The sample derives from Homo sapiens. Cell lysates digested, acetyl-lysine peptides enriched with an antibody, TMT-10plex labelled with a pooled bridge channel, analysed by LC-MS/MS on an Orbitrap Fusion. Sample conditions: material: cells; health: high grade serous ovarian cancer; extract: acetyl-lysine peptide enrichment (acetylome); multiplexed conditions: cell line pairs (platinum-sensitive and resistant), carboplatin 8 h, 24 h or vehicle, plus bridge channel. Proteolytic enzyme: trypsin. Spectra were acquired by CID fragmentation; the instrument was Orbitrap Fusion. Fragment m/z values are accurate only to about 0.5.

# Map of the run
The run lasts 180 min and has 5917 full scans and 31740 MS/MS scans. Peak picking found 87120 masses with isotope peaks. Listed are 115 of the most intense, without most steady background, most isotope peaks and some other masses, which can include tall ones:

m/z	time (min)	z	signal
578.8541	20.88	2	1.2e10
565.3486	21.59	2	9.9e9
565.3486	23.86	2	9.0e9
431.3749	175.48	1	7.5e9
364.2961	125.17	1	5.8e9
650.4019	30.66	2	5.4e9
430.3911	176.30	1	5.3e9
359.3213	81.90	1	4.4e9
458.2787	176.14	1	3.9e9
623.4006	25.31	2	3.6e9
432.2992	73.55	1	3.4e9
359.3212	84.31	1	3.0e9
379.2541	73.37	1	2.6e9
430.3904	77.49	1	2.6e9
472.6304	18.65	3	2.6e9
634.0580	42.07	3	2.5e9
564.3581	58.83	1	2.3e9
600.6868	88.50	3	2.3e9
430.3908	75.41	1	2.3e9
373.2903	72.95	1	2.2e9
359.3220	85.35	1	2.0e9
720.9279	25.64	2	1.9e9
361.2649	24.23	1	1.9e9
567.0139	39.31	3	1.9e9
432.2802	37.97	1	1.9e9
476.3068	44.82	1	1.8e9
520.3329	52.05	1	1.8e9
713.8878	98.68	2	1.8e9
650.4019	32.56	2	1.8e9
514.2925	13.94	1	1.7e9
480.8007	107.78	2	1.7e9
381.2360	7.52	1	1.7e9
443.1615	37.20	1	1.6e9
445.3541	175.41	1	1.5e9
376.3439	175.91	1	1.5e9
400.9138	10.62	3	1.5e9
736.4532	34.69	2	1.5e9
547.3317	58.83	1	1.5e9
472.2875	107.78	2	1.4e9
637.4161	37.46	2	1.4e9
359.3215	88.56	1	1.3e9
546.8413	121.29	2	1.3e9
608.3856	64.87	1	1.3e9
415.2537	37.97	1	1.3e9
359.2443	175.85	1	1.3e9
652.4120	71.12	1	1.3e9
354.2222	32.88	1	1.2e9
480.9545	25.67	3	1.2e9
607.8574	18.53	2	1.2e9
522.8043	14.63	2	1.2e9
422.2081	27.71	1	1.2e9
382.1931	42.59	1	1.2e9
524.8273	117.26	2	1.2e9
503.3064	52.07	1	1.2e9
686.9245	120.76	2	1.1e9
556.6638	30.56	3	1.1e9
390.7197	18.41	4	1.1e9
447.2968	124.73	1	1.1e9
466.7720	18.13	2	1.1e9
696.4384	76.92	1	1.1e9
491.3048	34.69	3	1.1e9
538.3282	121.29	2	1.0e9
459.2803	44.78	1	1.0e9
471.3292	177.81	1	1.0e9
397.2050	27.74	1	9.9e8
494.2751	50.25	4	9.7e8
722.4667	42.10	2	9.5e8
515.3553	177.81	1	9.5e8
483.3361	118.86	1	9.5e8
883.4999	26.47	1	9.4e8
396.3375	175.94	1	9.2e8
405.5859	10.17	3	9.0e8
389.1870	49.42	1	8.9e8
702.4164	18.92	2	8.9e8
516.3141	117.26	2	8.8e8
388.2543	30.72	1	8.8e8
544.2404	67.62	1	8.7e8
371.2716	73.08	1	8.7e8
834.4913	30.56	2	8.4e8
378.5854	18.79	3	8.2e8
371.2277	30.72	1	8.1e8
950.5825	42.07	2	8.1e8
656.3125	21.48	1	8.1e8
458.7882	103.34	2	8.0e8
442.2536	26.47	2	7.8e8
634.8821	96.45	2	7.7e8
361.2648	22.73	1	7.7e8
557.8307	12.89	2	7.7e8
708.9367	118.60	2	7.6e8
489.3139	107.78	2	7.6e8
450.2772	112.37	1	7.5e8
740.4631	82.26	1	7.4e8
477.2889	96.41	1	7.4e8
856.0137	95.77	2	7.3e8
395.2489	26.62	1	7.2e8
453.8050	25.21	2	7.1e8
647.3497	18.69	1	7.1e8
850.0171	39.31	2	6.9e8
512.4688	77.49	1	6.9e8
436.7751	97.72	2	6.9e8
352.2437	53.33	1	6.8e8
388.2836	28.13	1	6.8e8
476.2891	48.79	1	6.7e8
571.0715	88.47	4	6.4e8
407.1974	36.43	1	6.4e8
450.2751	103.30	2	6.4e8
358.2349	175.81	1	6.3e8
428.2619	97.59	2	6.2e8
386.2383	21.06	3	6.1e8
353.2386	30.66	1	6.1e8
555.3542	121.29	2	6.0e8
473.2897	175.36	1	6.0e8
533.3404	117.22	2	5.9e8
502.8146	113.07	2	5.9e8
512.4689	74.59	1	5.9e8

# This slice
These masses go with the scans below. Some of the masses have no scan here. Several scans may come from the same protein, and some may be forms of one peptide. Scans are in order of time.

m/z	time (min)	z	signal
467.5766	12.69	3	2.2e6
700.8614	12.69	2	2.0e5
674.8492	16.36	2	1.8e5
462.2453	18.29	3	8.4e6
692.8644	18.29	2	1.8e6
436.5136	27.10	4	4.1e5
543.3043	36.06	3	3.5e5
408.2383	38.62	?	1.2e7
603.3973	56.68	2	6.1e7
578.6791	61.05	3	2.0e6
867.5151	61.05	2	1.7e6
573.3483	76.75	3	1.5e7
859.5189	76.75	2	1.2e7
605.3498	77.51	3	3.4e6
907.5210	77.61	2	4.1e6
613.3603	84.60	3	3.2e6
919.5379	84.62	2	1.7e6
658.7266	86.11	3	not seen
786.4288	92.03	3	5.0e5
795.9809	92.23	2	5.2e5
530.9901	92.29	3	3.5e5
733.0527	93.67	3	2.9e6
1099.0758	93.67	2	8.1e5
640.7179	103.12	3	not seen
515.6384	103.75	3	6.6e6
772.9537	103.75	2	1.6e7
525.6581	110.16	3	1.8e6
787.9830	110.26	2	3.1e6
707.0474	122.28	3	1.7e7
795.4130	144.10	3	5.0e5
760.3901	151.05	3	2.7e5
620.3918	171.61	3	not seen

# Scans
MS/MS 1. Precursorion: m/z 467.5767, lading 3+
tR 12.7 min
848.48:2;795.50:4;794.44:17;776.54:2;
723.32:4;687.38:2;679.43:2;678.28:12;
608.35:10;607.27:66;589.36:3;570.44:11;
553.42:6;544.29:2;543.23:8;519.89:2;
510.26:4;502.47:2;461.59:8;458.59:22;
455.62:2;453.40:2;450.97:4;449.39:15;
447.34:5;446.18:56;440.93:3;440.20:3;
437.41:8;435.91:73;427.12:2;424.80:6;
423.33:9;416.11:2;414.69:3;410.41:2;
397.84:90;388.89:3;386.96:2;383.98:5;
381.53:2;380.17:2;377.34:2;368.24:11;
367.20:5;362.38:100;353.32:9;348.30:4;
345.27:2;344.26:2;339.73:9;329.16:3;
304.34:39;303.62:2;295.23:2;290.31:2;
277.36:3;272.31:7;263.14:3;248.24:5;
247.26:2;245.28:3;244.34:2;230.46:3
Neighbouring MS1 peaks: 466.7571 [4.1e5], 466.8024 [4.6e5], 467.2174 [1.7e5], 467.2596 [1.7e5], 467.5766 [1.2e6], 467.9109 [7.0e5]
Fragment annotation: y5++ 304.34 | y6++ 339.73 | b4-H2O++ 353.32 | b4++ 362.38 | b1+ 367.20 | b5++ 397.84 | y7++ 424.80 | b6++ 446.18 | y4+ 510.26 | b7++ 519.89 | b3+ 553.42 | b8++ 570.44 | y5+ 607.27 | y5+ 13C 608.35 | y6+ 678.28 | y6+ 13C 679.43 | b4+ 723.32 | b5+ 794.44 | b5+ 13C 795.50
Best hit: [TMT6plex]-HGEK[Acetyl]APM[Oxidation]TSR
Confidence: almost certain
From: Nuclear autoantigen Sp-100 (SP100, P23497)

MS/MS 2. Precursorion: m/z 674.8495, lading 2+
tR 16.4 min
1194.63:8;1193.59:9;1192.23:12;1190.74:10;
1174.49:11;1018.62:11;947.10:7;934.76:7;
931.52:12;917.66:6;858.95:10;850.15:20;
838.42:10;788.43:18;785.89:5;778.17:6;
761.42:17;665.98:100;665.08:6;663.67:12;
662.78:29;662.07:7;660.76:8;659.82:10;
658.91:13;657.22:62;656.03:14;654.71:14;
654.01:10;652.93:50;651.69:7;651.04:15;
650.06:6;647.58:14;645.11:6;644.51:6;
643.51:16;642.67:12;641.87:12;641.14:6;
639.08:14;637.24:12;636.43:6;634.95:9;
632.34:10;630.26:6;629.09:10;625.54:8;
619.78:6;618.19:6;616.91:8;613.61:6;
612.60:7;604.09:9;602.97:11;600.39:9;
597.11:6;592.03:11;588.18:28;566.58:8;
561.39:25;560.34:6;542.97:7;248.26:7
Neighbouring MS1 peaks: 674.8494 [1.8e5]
Fragment annotation: b3+ 561.39 | b4+ 632.34 | prec-H2O++ 665.98 | b5+ 761.42 | y6+ 788.43 | b6+ 931.52 | y8+ 1018.62 | b8+ 1174.49
Best hit: [TMT6plex]-TTEAEK[Acetyl]NER
Confidence: almost certain
From: Moesin (MSN, P26038)

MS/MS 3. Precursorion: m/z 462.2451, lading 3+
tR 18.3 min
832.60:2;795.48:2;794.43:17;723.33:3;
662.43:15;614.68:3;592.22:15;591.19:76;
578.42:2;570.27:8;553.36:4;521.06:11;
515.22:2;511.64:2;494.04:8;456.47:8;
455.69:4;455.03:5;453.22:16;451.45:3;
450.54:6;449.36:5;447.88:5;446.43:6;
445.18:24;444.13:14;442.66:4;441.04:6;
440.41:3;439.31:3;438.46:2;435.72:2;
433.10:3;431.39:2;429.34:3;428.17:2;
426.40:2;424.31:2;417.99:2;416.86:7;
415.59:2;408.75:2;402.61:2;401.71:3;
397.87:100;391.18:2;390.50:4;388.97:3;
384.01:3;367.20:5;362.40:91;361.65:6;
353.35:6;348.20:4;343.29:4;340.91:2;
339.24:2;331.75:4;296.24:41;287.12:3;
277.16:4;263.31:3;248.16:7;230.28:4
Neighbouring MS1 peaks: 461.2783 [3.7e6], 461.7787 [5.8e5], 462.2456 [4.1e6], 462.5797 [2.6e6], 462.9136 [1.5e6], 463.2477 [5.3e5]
Against scan 1, the neutral mass is about 15.99 Da lighter. Shared peaks include scan 1's b1+, b4+, b4++, b5+ and b5++. Moved by the same mass, divided by the ion's charge: scan 1's y5+ to 591.19, y5++ to 296.24, y6+ to 662.43.
Fragment annotation: y5++ 296.24 | b4++ 362.40 | b1+ 367.20 | b5++ 397.87 | b2+ 424.31 | prec-H2O+++ 456.47 | y5+ 591.19 | y5+ 13C 592.22 | y6+ 662.43 | b4+ 723.33 | b5+ 794.43 | b5+ 13C 795.48
Best hit: [TMT6plex]-HGEK[Acetyl]APMTSR
Confidence: almost certain
From: Nuclear autoantigen Sp-100 (SP100, P23497)

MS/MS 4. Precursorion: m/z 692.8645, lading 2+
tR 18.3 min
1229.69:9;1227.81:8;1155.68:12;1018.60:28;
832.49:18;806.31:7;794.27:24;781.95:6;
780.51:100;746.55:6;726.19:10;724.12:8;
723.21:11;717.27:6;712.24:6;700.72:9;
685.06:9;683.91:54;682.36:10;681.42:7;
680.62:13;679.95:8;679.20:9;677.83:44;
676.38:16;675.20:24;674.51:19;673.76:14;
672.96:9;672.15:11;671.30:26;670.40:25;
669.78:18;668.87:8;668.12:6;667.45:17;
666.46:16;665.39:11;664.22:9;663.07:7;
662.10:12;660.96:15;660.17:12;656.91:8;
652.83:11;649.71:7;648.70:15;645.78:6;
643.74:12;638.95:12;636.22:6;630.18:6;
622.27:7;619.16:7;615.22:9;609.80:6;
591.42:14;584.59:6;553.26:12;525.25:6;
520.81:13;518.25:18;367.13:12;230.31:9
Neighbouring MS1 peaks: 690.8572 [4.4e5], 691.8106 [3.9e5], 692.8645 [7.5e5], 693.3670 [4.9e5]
The same neutral mass as scan 3, at another charge and at about the same time. The peaks in common include that scan's b1+, b4+ and y5+.
Fragment annotation: b1+ 367.13 | a3+ 525.25 | b3+ 553.26 | y5+ 591.42 | prec-H2O++ 683.91 | b4+ 723.21 | y7+ 832.49 | y9+ 1018.60
Best hit: [TMT6plex]-HGEK[Acetyl]APMTSR
Confidence: highly likely
From: Nuclear autoantigen Sp-100 (SP100, P23497)

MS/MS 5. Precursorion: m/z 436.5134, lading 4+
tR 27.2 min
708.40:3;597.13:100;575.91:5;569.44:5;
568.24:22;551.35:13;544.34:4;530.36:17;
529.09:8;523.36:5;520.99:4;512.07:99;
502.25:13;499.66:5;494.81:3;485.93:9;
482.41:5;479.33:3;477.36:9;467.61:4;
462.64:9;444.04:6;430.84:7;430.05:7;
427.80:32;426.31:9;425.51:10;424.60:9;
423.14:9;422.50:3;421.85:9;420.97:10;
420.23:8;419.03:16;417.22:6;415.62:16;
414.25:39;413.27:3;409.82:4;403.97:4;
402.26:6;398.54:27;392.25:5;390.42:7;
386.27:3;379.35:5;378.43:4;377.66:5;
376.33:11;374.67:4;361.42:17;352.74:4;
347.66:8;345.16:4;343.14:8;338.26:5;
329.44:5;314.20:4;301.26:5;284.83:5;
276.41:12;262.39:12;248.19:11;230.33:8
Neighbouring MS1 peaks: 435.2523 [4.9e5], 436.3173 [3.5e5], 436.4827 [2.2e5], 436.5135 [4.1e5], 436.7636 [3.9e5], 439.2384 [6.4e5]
Fragment annotation: b3++ 276.41 | b1+ 343.14 | b4++ 361.42 | y1+ 376.33 | a2+ 386.27 | y7+++ 398.54 | b2+ 414.25 | b8+++ 423.14 | y2+ 477.36 | y6++ 512.07 | a3+ 523.36 | b3+ 551.35 | y7++ 597.13
Best hit: [TMT6plex]-LAHK[Acetyl]YRPETK[TMT6plex]
Confidence: almost certain
From: Large ribosomal subunit protein eL8 (RPL7A, P62424)

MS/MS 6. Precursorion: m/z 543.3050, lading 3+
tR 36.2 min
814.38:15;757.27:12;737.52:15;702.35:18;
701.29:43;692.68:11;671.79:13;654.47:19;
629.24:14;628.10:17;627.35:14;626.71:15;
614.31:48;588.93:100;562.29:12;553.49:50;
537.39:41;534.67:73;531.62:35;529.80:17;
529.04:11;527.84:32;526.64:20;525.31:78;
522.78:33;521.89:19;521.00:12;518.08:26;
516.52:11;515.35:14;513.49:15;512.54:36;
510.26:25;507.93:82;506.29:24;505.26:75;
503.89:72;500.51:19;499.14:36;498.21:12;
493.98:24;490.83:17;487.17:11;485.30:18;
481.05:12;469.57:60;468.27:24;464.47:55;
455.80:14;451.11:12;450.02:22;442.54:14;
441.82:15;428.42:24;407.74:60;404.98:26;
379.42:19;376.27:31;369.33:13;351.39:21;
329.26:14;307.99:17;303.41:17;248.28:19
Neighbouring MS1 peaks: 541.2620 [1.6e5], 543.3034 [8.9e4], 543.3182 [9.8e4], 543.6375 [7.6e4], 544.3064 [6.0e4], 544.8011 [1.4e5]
Fragment annotation: y6++ 351.39 | b5++ 379.42 | y7++ or b6++ 407.74 | b7++ 464.47 | y9++ 500.51 | b8++ 507.93 | prec-H2O+++ 537.39 | y5+ 614.31 | y6+ 701.29 | y6+ 13C 702.35 | y7+ or b6+ 814.38
Best hit: [TMT6plex]-GK[Acetyl]TAQGLSPVDQR
Confidence: highly likely
From: E3 ubiquitin-protein ligase TRIM33 (TRIM33, Q9UPN9)

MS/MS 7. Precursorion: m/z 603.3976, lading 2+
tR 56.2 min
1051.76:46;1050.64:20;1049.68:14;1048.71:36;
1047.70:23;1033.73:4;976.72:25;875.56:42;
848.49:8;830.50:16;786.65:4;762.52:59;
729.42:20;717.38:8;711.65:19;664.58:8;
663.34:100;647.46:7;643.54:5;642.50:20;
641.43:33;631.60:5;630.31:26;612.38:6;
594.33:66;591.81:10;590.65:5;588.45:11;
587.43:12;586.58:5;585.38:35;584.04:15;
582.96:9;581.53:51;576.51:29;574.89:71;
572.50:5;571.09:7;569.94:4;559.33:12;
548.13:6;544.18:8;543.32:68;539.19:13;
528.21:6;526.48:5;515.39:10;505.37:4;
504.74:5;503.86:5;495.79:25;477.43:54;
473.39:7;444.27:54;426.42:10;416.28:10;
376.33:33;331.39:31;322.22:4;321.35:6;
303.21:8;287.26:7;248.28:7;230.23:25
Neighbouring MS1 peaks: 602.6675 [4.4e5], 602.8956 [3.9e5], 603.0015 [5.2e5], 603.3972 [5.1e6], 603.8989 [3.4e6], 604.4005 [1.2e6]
Fragment annotation: a1+ 303.21 | b1+ 331.39 | y1+ 376.33 | a2+ 416.28 | b2-H2O+ 426.42 | b2+ 444.27 | y2+ 477.43 | a3+ 515.39 | b3+ 543.32 | b3+ 13C 544.18 | y3-NH3+ 559.33 | y3+ 576.51 | prec-H2O++ 594.33 | b4-H2O+ 612.38 | b4+ 630.31 | y4+ 663.34 | b5+ 729.42 | y5+ 762.52 | b6+ 830.50 | y6+ 875.56
Best hit: [TMT6plex]-TLVSVTK[TMT6plex]
Confidence: almost certain
From: Heat shock protein HSP 90-alpha (HSP90AA1, P07900) (or a close relative)

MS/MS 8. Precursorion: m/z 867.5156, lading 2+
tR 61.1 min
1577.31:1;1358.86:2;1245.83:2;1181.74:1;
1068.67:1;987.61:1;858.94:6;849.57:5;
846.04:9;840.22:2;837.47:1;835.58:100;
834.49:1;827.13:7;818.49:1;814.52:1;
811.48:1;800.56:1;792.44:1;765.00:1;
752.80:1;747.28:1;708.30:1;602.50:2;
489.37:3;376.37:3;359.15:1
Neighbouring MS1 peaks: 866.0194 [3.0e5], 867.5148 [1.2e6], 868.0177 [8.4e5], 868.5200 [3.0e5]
Fragment annotation: y1+ 376.37 | y2+ 489.37 | y3+ 602.50
Best hit: [TMT6plex]-EM[Oxidation]LQQSK[Acetyl]ILK[TMT6plex]
Confidence: highly likely
From: Heat shock protein HSP 90-alpha (HSP90AA1, P07900) (or a close relative)

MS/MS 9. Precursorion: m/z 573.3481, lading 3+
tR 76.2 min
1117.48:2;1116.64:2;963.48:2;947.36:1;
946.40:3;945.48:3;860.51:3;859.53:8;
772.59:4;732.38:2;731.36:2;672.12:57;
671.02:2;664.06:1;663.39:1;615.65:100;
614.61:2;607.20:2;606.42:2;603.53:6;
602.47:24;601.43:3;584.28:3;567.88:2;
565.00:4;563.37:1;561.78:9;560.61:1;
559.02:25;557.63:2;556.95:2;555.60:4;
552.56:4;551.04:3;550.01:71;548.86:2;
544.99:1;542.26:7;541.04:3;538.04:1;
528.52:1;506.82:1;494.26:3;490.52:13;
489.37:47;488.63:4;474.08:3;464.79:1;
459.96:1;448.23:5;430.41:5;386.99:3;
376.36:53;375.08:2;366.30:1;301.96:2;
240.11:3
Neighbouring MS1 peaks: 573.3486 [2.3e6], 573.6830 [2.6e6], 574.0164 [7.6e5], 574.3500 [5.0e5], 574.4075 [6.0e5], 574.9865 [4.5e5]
Relative to scan 8, the neutral mass is about 15.99 Da lighter. Shared peaks include that scan's y1+, y2+ and y3+.
Fragment annotation: y3++ 301.96 | y1+ 376.36 | y4++ 386.99 | b6++ 474.08 | y2+ 489.37 | y2+ 13C 490.52 | y6++ 494.26 | b7++ 559.02 | y3+ 602.47 | b8++ 615.65 | b9++ 672.12 | b4+ 731.36 | y4+ 772.59 | b6+ 946.40 | b6+ 13C 947.36 | b7+ 1116.64 | b7+ 13C 1117.48
Best hit: [TMT6plex]-EMLQQSK[Acetyl]ILK[TMT6plex]
Confidence: almost certain
From: Heat shock protein HSP 90-alpha (HSP90AA1, P07900) (or a close relative)

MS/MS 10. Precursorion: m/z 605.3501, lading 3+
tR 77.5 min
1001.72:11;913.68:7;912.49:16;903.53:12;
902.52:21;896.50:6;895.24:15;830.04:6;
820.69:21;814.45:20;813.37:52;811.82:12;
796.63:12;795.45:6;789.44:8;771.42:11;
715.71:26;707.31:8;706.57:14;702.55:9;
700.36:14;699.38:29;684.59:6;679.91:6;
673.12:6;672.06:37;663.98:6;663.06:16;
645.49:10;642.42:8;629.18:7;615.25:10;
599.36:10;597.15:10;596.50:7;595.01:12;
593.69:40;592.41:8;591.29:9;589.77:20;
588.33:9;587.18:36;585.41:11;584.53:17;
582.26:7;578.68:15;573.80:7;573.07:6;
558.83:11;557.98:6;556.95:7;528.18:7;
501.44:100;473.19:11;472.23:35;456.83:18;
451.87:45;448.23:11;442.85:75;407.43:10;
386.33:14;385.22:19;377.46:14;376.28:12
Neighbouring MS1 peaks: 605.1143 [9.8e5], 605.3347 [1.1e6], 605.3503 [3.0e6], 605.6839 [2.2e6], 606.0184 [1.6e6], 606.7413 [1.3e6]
Fragment annotation: y3+ 385.22 | y7++ 407.43 | b7-H2O++ 442.85 | b7++ 451.87 | y8++ 456.83 | y4+ 472.23 | y4+ 13C 473.19 | b8++ 501.44 | y10++ 556.95 | b10++ 587.18 | prec-H2O+++ 599.36 | b4+ 615.25 | y5+ 642.42 | b11++ 672.06 | y6+ 699.38 | y6+ 13C 700.36 | b12++ 715.71 | b6-H2O+ 771.42 | b6+ 789.44 | y7-H2O+ 795.45 | y7+ 813.37 | y7+ 13C 814.45 | b14++ 820.69 | b7+ 902.52 | b7+ 13C 903.53 | y8+ 912.49 | y8+ 13C 913.68
Best hit: [TMT6plex]-QSGLSSLVNGK[Acetyl]SPIR
Confidence: almost certain
From: E3 ubiquitin-protein ligase TRIM33 (TRIM33, Q9UPN9)

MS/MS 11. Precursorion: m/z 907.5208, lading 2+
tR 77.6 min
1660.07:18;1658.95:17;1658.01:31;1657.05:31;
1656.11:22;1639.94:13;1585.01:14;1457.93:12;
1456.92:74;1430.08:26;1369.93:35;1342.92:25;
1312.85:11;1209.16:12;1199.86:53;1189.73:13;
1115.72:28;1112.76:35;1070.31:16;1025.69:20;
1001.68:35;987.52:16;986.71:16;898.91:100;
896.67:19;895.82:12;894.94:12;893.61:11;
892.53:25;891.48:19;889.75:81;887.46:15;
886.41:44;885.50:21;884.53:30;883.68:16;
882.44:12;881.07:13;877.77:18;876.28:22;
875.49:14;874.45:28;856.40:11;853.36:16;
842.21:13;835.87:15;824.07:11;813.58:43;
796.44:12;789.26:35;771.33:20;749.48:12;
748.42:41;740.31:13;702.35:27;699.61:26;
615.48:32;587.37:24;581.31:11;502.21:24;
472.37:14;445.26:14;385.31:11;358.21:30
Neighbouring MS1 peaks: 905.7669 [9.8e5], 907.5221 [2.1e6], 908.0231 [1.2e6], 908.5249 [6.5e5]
Same neutral mass as scan 10, in a different charge state and at about the same time. Shared peaks include scan 10's b4+, b6+, y3+, y4+, y6+ and y7+.
Fragment annotation: b1+ 358.21 | y3+ 385.31 | b2+ 445.26 | y4+ 472.37 | b3+ 502.21 | a4+ 587.37 | b4+ 615.48 | y6+ 699.61 | b5+ 702.35 | b6+ 789.26 | y7+ 813.58 | b7-H2O+ 884.53 | b7-H2O+ 13C 885.50 | prec-H2O++ 898.91 | b8+ 1001.68 | y9+ 1025.69 | y10+ 1112.76 | b9+ 1115.72 | y11+ 1199.86 | y12+ 1312.85 | b11+ 1342.92 | y13+ 1369.93 | b12+ 1430.08 | y14+ 1456.92 | y14+ 13C 1457.93 | b14+ 1639.94
Best hit: [TMT6plex]-QSGLSSLVNGK[Acetyl]SPIR
Confidence: almost certain
From: E3 ubiquitin-protein ligase TRIM33 (TRIM33, Q9UPN9)

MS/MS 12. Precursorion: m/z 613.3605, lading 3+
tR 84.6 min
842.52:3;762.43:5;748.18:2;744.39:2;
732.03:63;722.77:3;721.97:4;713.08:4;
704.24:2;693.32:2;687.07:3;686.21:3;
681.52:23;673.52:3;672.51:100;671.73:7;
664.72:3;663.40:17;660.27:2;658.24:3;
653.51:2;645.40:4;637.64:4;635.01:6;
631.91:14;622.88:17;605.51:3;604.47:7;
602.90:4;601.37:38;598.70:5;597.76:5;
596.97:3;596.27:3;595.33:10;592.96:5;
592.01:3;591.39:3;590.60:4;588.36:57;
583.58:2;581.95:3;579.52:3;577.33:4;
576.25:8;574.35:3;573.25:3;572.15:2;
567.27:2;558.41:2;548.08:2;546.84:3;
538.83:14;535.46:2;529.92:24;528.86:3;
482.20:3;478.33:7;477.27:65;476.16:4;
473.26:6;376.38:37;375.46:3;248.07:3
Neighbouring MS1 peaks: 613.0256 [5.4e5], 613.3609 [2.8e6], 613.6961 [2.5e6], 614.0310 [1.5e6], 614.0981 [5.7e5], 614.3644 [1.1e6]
Compared with scan 7, this peptide measures about 632.28 Da heavier. Shared peaks include scan 7's y1+, y2+, y3+, y4+ and y5+.
Fragment annotation: y1+ 376.38 | y2+ 477.27 | b7-H2O++ 529.92 | b7++ 538.83 | y3+ 576.25 | y3+ 13C 577.33 | b8++ 588.36 | b9-H2O++ 622.88 | b9++ 631.91 | y4+ 663.40 | b10-H2O++ 672.51 | b10++ 681.52 | b11++ 732.03 | y5+ 762.43
Best hit: [TMT6plex]-EFEGK[Acetyl]TLVSVTK[TMT6plex]
Confidence: almost certain
From: Heat shock protein HSP 90-alpha (HSP90AA1, P07900) (or a close relative)

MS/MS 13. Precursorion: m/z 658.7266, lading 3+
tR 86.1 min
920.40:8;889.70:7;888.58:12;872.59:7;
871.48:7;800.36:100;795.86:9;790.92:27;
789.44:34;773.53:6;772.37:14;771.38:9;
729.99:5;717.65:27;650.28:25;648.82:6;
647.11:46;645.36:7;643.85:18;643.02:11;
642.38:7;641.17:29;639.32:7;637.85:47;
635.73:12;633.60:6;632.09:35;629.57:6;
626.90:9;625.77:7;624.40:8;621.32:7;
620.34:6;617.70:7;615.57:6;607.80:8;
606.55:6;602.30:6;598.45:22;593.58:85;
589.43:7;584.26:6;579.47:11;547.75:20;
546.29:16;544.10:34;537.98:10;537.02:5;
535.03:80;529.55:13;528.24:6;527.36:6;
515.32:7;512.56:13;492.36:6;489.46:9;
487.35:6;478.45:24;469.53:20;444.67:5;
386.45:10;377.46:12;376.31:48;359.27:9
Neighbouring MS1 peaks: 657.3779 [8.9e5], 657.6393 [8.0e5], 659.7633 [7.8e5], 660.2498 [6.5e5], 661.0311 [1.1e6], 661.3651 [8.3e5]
Fragment annotation: y1-NH3+ 359.27 | y1+ 376.31 | y1+ 13C 377.46 | b8-H2O++ 478.45 | b8++ 487.35 | b9-H2O++ 535.03 | b9++ 544.10 | y2+ 546.29 | b10++ 593.58 | b6+ 771.38 | y4-NH3+ 772.37 | y4-NH3+ 13C 773.53 | y4+ 789.44 | b13-H2O++ 790.92 | b13++ 800.36 | y5-NH3+ 871.48 | b7+ 872.59 | y5+ 888.58 | y5+ 13C 889.70
Best hit: [TMT6plex]-AGVNTVTTLVENK[Acetyl]K[TMT6plex]
Confidence: highly likely
From: Large ribosomal subunit protein eL8 (RPL7A, P62424)

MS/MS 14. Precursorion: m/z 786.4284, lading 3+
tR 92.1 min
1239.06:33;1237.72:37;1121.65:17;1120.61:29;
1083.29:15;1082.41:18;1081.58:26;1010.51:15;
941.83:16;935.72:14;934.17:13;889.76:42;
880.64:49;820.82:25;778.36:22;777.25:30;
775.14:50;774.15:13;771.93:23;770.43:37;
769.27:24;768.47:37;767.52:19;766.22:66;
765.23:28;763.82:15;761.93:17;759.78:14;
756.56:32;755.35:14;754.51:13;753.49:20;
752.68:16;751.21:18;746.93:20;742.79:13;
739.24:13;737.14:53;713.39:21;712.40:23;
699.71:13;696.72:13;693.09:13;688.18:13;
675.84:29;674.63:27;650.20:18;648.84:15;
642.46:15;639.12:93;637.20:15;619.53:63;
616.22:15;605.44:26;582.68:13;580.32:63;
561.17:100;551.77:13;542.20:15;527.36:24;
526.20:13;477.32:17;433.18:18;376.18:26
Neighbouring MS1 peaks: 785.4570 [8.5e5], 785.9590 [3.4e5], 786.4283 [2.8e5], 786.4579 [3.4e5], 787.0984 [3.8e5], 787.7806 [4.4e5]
Fragment annotation: y1+ 376.18 | y2+ 433.18 | b5+ 542.20 | y3+ 580.32 | b11++ 619.53 | y10++ 639.12 | y11++ 674.63 | b6+ 712.40 | a7+ 755.35 | b17-H2O++ 880.64 | b17++ 889.76 | b9+ 1010.51 | b10+ 1081.58 | b10+ 13C 1082.41 | y9+ 1120.61 | y9+ 13C 1121.65 | b11+ 1237.72
Best hit: [Acetyl]-ADEIAK[Acetyl]AQVARPGGDTIFGK[TMT6plex]
Confidence: almost certain
From: Adenosine 5'-monophosphoramidase HINT1 (HINT1, P49773)

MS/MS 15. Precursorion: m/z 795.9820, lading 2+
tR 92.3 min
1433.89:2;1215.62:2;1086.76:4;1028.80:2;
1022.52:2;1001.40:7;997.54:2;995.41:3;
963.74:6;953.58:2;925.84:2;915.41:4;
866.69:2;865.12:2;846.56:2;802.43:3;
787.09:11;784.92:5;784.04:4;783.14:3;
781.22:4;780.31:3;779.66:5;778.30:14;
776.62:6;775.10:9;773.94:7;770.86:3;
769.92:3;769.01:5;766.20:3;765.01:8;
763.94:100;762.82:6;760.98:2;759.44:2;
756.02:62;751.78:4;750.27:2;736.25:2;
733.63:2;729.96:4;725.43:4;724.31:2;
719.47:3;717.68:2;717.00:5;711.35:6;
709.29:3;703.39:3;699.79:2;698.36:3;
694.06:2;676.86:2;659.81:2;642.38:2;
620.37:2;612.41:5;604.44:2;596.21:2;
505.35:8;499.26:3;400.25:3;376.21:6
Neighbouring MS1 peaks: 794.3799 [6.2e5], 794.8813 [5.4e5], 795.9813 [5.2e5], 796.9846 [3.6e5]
Fragment annotation: y1+ 376.21 | b2+ 400.25 | b3+ 499.26 | y2+ 505.35 | b4+ 612.41 | y3+ 620.37 | y4+ 719.47 | b5+ 725.43 | prec-H2O++ 787.09 | b7-H2O+ 953.58 | b8+ 1086.76 | b9+ 1215.62
Best hit: [TMT6plex]-GIVILM[Oxidation]VDEK[TMT6plex]
Confidence: highly likely
From: Exosome RNA helicase MTR4 (MTREX, P42285)

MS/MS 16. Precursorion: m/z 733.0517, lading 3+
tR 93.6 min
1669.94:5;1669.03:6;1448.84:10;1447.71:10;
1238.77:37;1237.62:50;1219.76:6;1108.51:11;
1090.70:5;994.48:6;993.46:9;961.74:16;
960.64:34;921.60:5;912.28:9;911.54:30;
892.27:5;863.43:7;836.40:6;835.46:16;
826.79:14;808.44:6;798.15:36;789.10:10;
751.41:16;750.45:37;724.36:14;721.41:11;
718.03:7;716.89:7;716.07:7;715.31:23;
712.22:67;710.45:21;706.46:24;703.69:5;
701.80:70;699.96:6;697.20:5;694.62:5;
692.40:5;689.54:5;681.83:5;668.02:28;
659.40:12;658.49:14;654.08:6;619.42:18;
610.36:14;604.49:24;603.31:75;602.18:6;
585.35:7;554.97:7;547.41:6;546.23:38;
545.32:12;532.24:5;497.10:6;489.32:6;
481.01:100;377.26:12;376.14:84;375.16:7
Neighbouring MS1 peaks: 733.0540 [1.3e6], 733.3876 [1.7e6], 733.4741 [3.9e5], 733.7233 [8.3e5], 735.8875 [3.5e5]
Fragment annotation: y1+ 376.14 | y1+ 13C 377.26 | y6++ 481.01 | b7++ 497.10 | y7++ 545.32 | y2+ 546.23 | y2+ 13C 547.41 | b8++ 554.97 | y3+ 603.31 | y3+ 13C 604.49 | b9-H2O++ 610.36 | b9++ 619.42 | b10++ 668.02 | y10++ 681.83 | b4+ 706.46 | b11-H2O++ 715.31 | b11++ 724.36 | y4+ 750.45 | y4+ 13C 751.41 | b12-H2O++ 789.10 | b12++ 798.15 | b13++ 826.79 | b5+ 835.46 | b5+ 13C 836.40 | y5+ 863.43 | b6+ 892.27 | b14++ 911.54 | y6+ 960.64 | y6+ 13C 961.74 | b7+ 993.46 | b7+ 13C 994.48 | b8+ 1108.51 | b9+ 1237.62 | b9+ 13C 1238.77 | b11+ 1447.71 | b11+ 13C 1448.84
Best hit: [TMT6plex]-DVDFEGTDEPIFGK[Acetyl]K[TMT6plex]
Confidence: almost certain
From: Exosome RNA helicase MTR4 (MTREX, P42285)

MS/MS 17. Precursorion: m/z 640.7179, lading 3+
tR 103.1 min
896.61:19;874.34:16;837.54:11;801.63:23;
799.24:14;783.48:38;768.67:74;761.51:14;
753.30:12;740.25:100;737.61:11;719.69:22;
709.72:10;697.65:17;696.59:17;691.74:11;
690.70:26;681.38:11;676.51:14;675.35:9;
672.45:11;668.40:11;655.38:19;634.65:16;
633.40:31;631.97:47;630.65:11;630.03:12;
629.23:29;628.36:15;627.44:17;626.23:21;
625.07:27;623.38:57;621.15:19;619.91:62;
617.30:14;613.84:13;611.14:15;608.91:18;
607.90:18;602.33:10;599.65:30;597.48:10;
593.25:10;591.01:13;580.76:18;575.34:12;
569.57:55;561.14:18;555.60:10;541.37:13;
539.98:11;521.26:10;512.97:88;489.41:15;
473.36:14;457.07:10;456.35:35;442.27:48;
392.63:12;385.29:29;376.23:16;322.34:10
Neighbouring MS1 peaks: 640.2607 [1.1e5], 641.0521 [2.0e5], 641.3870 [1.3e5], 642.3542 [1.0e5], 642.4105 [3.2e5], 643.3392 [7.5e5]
Fragment annotation: y3+ 385.29 | y4+ 442.27 | b6++ 456.35 | b7++ 512.97 | y5+ 541.37 | b8++ or y10++ 569.57 | b9++ 633.40 | y6+ 655.38 | b10++ 690.70 | b11++ 740.25 | b12++ 768.67 | y7+ or b5+ 783.48 | y8+ 896.61
Best hit: [TMT6plex]-HLFVGQLIQNVGPIR
Confidence: almost certain
From: N-acetyllactosaminide beta-1,3-N-acetylglucosaminyltransferase 3 (B3GNT3, Q9Y2A9)

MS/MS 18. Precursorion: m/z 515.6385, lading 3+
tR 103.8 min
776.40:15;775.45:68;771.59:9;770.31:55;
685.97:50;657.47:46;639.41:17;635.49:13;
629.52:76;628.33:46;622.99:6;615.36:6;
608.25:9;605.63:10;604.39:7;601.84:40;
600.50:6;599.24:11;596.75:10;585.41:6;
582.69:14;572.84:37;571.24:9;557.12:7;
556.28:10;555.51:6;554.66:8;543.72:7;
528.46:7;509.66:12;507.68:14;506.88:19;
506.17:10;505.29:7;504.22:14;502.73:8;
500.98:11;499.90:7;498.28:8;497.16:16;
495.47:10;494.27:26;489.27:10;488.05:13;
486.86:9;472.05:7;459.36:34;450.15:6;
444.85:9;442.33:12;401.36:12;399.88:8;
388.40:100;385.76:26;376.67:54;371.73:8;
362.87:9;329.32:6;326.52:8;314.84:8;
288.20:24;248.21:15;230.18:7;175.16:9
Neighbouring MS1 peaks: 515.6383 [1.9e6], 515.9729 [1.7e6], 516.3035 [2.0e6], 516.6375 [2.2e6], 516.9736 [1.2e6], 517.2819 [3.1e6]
Fragment annotation: y1+ 175.16 | y2+ 288.20 | y5++ 314.84 | b6-H2O++ 376.67 | b6++ 385.76 | y6++ 388.40 | y3+ 401.36 | y7++ 444.85 | b7++ 459.36 | b8++ 488.05 | prec-H2O+++ 509.66 | b4+ 556.28 | y4+ 571.24 | b9++ 572.84 | y5+ 628.33 | b10++ 629.52 | b5-H2O+ 639.41 | b5+ 657.47 | b11++ 685.97 | b6+ 770.31 | y6+ 775.45 | y6+ 13C 776.40
Best hit: [TMT6plex]-PGGDTIFGK[Acetyl]IIR
Confidence: almost certain
From: Adenosine 5'-monophosphoramidase HINT1 (HINT1, P49773)

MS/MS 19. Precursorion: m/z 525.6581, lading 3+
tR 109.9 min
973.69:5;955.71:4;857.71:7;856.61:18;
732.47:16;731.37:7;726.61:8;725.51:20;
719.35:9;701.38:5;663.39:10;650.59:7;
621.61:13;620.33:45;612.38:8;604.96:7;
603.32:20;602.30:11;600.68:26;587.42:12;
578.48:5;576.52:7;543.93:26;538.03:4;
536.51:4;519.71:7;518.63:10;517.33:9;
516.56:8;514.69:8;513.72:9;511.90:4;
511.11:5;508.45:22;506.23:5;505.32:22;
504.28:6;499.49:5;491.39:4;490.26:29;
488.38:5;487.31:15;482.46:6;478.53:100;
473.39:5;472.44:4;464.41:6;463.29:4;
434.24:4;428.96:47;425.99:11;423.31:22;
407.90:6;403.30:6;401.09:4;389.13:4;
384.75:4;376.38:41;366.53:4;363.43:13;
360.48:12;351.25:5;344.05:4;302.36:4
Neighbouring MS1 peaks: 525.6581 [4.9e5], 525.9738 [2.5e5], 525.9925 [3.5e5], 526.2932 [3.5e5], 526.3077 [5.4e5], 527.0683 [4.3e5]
Relative to scan 15, this peptide measures about 16.00 Da lighter. Shared peaks include scan 15's b4+, b5+, y1+, y2+, y3+ and y4+.
Fragment annotation: y4++ 360.48 | b5++ 363.43 | y1+ 376.38 | y5++ 425.99 | b6++ 428.96 | b7++ 478.53 | y2-H2O+ 487.31 | y2+ 505.32 | y2+ 13C 506.23 | b9++ 600.68 | y3-H2O+ 602.30 | y3-NH3+ 603.32 | b4+ 612.38 | y3+ 620.33 | y4-H2O+ 701.38 | y4+ 719.35 | b5+ 725.51 | b5+ 13C 726.61 | b6+ 856.61 | b6+ 13C 857.71 | b7+ 955.71
Best hit: [TMT6plex]-GIVILMVDEK[TMT6plex]
Confidence: almost certain
From: Exosome RNA helicase MTR4 (MTREX, P42285)

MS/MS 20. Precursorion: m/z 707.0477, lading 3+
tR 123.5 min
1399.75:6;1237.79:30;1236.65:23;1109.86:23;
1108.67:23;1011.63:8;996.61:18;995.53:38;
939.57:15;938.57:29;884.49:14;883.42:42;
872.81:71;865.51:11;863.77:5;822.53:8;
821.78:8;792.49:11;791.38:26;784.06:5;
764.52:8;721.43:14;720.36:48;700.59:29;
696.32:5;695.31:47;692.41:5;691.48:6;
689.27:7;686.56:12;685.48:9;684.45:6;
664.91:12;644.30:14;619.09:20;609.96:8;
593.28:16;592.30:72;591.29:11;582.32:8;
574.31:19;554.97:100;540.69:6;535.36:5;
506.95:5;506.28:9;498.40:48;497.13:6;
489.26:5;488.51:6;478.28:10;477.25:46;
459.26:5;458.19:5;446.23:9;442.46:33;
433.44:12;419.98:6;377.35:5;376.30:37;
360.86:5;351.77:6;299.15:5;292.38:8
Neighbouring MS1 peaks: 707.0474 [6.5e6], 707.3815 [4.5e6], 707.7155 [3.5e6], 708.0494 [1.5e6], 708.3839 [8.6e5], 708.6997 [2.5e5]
Fragment annotation: y4++ 360.86 | y1+ 376.30 | y1+ 13C 377.35 | y5++ 442.46 | b2+ 458.19 | y2-H2O+ 459.26 | y2+ 477.25 | y2+ 13C 478.28 | b6++ 498.40 | y6++ 506.28 | b7++ 554.97 | y3-H2O+ 574.31 | y8-H2O++ 582.32 | y8++ 591.29 | y3+ 592.30 | y3+ 13C 593.28 | b8-H2O++ 609.96 | b8++ 619.09 | b3+ 644.30 | y9++ 664.91 | b9-H2O++ 691.48 | b9++ 700.59 | y4+ 720.36 | y4+ 13C 721.43 | b10++ 764.52 | b4+ 791.38 | b4+ 13C 792.49 | b11++ 821.78 | y5-H2O+ 865.51 | b12++ 872.81 | y5+ 883.42 | y5+ 13C 884.49 | b5+ 938.57 | b5+ 13C 939.57 | b6+ 995.53 | b6+ 13C 996.61 | y6+ 1011.63 | b7+ 1108.67 | b8+ 1236.65 | b9+ 1399.75
Best hit: [TMT6plex]-EVWFFGLQYQDTK[TMT6plex]
Confidence: almost certain
From: Moesin (MSN, P26038)

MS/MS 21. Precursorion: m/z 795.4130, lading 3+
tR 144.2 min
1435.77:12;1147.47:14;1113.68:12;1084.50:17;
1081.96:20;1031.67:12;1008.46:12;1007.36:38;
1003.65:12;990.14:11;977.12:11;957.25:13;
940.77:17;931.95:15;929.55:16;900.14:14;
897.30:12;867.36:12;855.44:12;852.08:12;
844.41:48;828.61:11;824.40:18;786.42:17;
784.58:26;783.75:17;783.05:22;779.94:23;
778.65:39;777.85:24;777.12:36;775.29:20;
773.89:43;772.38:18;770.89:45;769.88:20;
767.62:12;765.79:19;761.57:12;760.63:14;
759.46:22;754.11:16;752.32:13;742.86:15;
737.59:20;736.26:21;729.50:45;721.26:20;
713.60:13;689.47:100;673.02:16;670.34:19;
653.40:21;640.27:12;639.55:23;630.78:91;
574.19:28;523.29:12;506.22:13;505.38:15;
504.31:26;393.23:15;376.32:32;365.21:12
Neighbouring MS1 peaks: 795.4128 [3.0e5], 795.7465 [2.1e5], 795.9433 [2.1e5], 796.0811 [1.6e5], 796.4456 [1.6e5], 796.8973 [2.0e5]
Fragment annotation: y4++ 365.21 | y1+ 376.32 | y2+ 504.31 | b8-H2O++ 630.78 | b8++ 640.27 | b9++ 689.47 | y4+ 729.50 | b10++ 770.89 | b11++ 828.61 | y5+ 844.41 | b13-H2O++ 931.95 | y6+ 1007.36 | y6+ 13C 1008.46 | b7-H2O+ 1147.47
Best hit: [TMT6plex]-EDFFFYSLVYDPQQK[TMT6plex]
Confidence: highly likely
From: Metastasis-associated protein MTA1 (MTA1, Q13330)

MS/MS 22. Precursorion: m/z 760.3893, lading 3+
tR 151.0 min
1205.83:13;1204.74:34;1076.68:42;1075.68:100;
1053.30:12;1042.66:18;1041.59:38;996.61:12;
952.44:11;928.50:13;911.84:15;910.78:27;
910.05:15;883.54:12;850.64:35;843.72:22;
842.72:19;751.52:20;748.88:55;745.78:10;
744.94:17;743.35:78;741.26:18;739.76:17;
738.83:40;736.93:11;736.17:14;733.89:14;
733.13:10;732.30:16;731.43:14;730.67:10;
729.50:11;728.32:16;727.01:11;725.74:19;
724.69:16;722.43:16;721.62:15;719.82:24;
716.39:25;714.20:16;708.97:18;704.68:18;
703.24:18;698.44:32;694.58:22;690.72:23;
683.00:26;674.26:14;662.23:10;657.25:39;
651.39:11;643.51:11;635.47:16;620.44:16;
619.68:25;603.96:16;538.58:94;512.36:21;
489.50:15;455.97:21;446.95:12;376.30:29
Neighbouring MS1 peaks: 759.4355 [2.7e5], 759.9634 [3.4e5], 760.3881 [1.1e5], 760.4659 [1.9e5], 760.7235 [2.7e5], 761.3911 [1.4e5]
Fragment annotation: y8++ 538.58 | b9++ 651.39 | b4+ 694.58 | y6+ 850.64 | b6+ 928.50 | y15++ 952.44 | b14++ 996.61 | b7+ 1041.59 | b7+ 13C 1042.66 | b15++ 1053.30 | y8+ 1075.68 | y8+ 13C 1076.68 | b8+ 1204.74 | b8+ 13C 1205.83
Best hit: [TMT6plex]-FSETFSLYPQFMFHLR
Confidence: almost certain
From: Protein transport protein Sec23A (SEC23A, Q15436)

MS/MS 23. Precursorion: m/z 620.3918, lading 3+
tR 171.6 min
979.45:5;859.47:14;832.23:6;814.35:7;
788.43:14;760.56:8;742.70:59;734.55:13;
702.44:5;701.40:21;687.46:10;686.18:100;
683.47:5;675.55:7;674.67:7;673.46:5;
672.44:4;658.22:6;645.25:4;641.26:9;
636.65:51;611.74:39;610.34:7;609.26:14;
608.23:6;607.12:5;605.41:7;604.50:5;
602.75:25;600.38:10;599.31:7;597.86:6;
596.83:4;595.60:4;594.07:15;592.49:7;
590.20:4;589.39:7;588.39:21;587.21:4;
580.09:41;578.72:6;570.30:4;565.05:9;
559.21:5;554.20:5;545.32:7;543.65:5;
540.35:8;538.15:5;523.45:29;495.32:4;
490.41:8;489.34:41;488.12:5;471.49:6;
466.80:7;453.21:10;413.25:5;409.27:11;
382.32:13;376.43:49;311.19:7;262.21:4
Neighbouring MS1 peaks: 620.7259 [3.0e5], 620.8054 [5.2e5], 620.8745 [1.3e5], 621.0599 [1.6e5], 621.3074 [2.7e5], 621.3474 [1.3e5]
Fragment annotation: y1+ 376.43 | y2+ 489.34 | y2+ 13C 490.41 | b7++ 523.45 | b8++ 580.09 | y3+ 588.39 | y4-H2O+ 683.47 | b10++ or b4+ 686.18 | y4+ 701.40 | y4+ 13C 702.44 | b11++ 742.70
Best hit: [TMT6plex]-C[Carbamidomethyl]AQPVFLLLVIK[TMT6plex]
Confidence: almost certain
From: N-acetyllactosaminide beta-1,3-N-acetylglucosaminyltransferase 3 (B3GNT3, Q9Y2A9)

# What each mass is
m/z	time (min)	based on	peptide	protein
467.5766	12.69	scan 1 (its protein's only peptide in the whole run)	[TMT6plex]-HGEK[Acetyl]APM[Oxidation]TSR	SP100 (rests on one peptide)
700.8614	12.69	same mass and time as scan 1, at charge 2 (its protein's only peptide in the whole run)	[TMT6plex]-HGEK[Acetyl]APM[Oxidation]TSR	SP100 (rests on one peptide)
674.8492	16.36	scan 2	[TMT6plex]-TTEAEK[Acetyl]NER	MSN
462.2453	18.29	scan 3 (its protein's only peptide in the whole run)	[TMT6plex]-HGEK[Acetyl]APMTSR	SP100 (rests on one peptide)
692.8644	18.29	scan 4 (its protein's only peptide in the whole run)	[TMT6plex]-HGEK[Acetyl]APMTSR	SP100 (rests on one peptide)
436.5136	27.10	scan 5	[TMT6plex]-LAHK[Acetyl]YRPETK[TMT6plex]	RPL7A
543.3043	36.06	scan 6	[TMT6plex]-GK[Acetyl]TAQGLSPVDQR	TRIM33
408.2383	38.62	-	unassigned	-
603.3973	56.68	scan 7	[TMT6plex]-TLVSVTK[TMT6plex]	HSP90AA1 (or a close relative)
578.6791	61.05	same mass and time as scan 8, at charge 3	[TMT6plex]-EM[Oxidation]LQQSK[Acetyl]ILK[TMT6plex]	HSP90AA1 (or a close relative)
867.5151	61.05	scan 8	[TMT6plex]-EM[Oxidation]LQQSK[Acetyl]ILK[TMT6plex]	HSP90AA1 (or a close relative)
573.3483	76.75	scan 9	[TMT6plex]-EMLQQSK[Acetyl]ILK[TMT6plex]	HSP90AA1 (or a close relative)
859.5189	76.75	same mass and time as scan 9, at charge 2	[TMT6plex]-EMLQQSK[Acetyl]ILK[TMT6plex]	HSP90AA1 (or a close relative)
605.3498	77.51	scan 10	[TMT6plex]-QSGLSSLVNGK[Acetyl]SPIR	TRIM33
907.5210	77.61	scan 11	[TMT6plex]-QSGLSSLVNGK[Acetyl]SPIR	TRIM33
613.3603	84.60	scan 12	[TMT6plex]-EFEGK[Acetyl]TLVSVTK[TMT6plex]	HSP90AA1 (or a close relative)
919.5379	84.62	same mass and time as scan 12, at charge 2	[TMT6plex]-EFEGK[Acetyl]TLVSVTK[TMT6plex]	HSP90AA1 (or a close relative)
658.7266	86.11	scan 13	[TMT6plex]-AGVNTVTTLVENK[Acetyl]K[TMT6plex]	RPL7A
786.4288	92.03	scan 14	[Acetyl]-ADEIAK[Acetyl]AQVARPGGDTIFGK[TMT6plex]	HINT1
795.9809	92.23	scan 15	[TMT6plex]-GIVILM[Oxidation]VDEK[TMT6plex]	MTREX
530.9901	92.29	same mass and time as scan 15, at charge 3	[TMT6plex]-GIVILM[Oxidation]VDEK[TMT6plex]	MTREX
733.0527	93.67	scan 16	[TMT6plex]-DVDFEGTDEPIFGK[Acetyl]K[TMT6plex]	MTREX
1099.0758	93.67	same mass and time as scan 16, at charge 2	[TMT6plex]-DVDFEGTDEPIFGK[Acetyl]K[TMT6plex]	MTREX
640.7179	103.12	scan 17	[TMT6plex]-HLFVGQLIQNVGPIR	B3GNT3
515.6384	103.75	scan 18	[TMT6plex]-PGGDTIFGK[Acetyl]IIR	HINT1
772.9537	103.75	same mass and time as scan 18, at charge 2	[TMT6plex]-PGGDTIFGK[Acetyl]IIR	HINT1
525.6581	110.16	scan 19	[TMT6plex]-GIVILMVDEK[TMT6plex]	MTREX
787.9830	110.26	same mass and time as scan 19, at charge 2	[TMT6plex]-GIVILMVDEK[TMT6plex]	MTREX
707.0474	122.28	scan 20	[TMT6plex]-EVWFFGLQYQDTK[TMT6plex]	MSN
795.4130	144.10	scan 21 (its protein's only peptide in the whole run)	[TMT6plex]-EDFFFYSLVYDPQQK[TMT6plex]	MTA1 (rests on one peptide)
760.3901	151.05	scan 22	[TMT6plex]-FSETFSLYPQFMFHLR	SEC23A
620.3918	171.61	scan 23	[TMT6plex]-C[Carbamidomethyl]AQPVFLLLVIK[TMT6plex]	B3GNT3

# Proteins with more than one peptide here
- Scans 2 and 20: 2 peptides of Moesin (MSN, P26038). These scans cover residues 41-53 and 509-517 of its 577 residues.
- Scans 5 and 13: 2 peptides of Large ribosomal subunit protein eL8 (RPL7A, P62424). These scans cover residues 98-107 and 138-151 of its 266 residues.
- Scans 6, 10 and 11: 2 peptides of E3 ubiquitin-protein ligase TRIM33 (TRIM33, Q9UPN9). These scans cover residues 851-865 and 952-964 of its 1127 residues.
- Scans 7, 8, 9 and 12: 3 peptides of Heat shock protein HSP 90-alpha (HSP90AA1, P07900). These scans cover residues 401-410 and 535-546 of its 732 residues. Each could also come from a close relative.
- Scans 14 and 18: 2 peptides of Adenosine 5'-monophosphoramidase HINT1 (HINT1, P49773). These scans cover residues 2-24 of its 126 residues.
- Scans 15, 16 and 19: 2 peptides of Exosome RNA helicase MTR4 (MTREX, P42285). These scans cover residues 65-79 and 533-542 of its 1042 residues.
- Scans 17 and 23: 2 peptides of N-acetyllactosaminide beta-1,3-N-acetylglucosaminyltransferase 3 (B3GNT3, Q9Y2A9). These scans cover residues 103-114 and 232-246 of its 372 residues.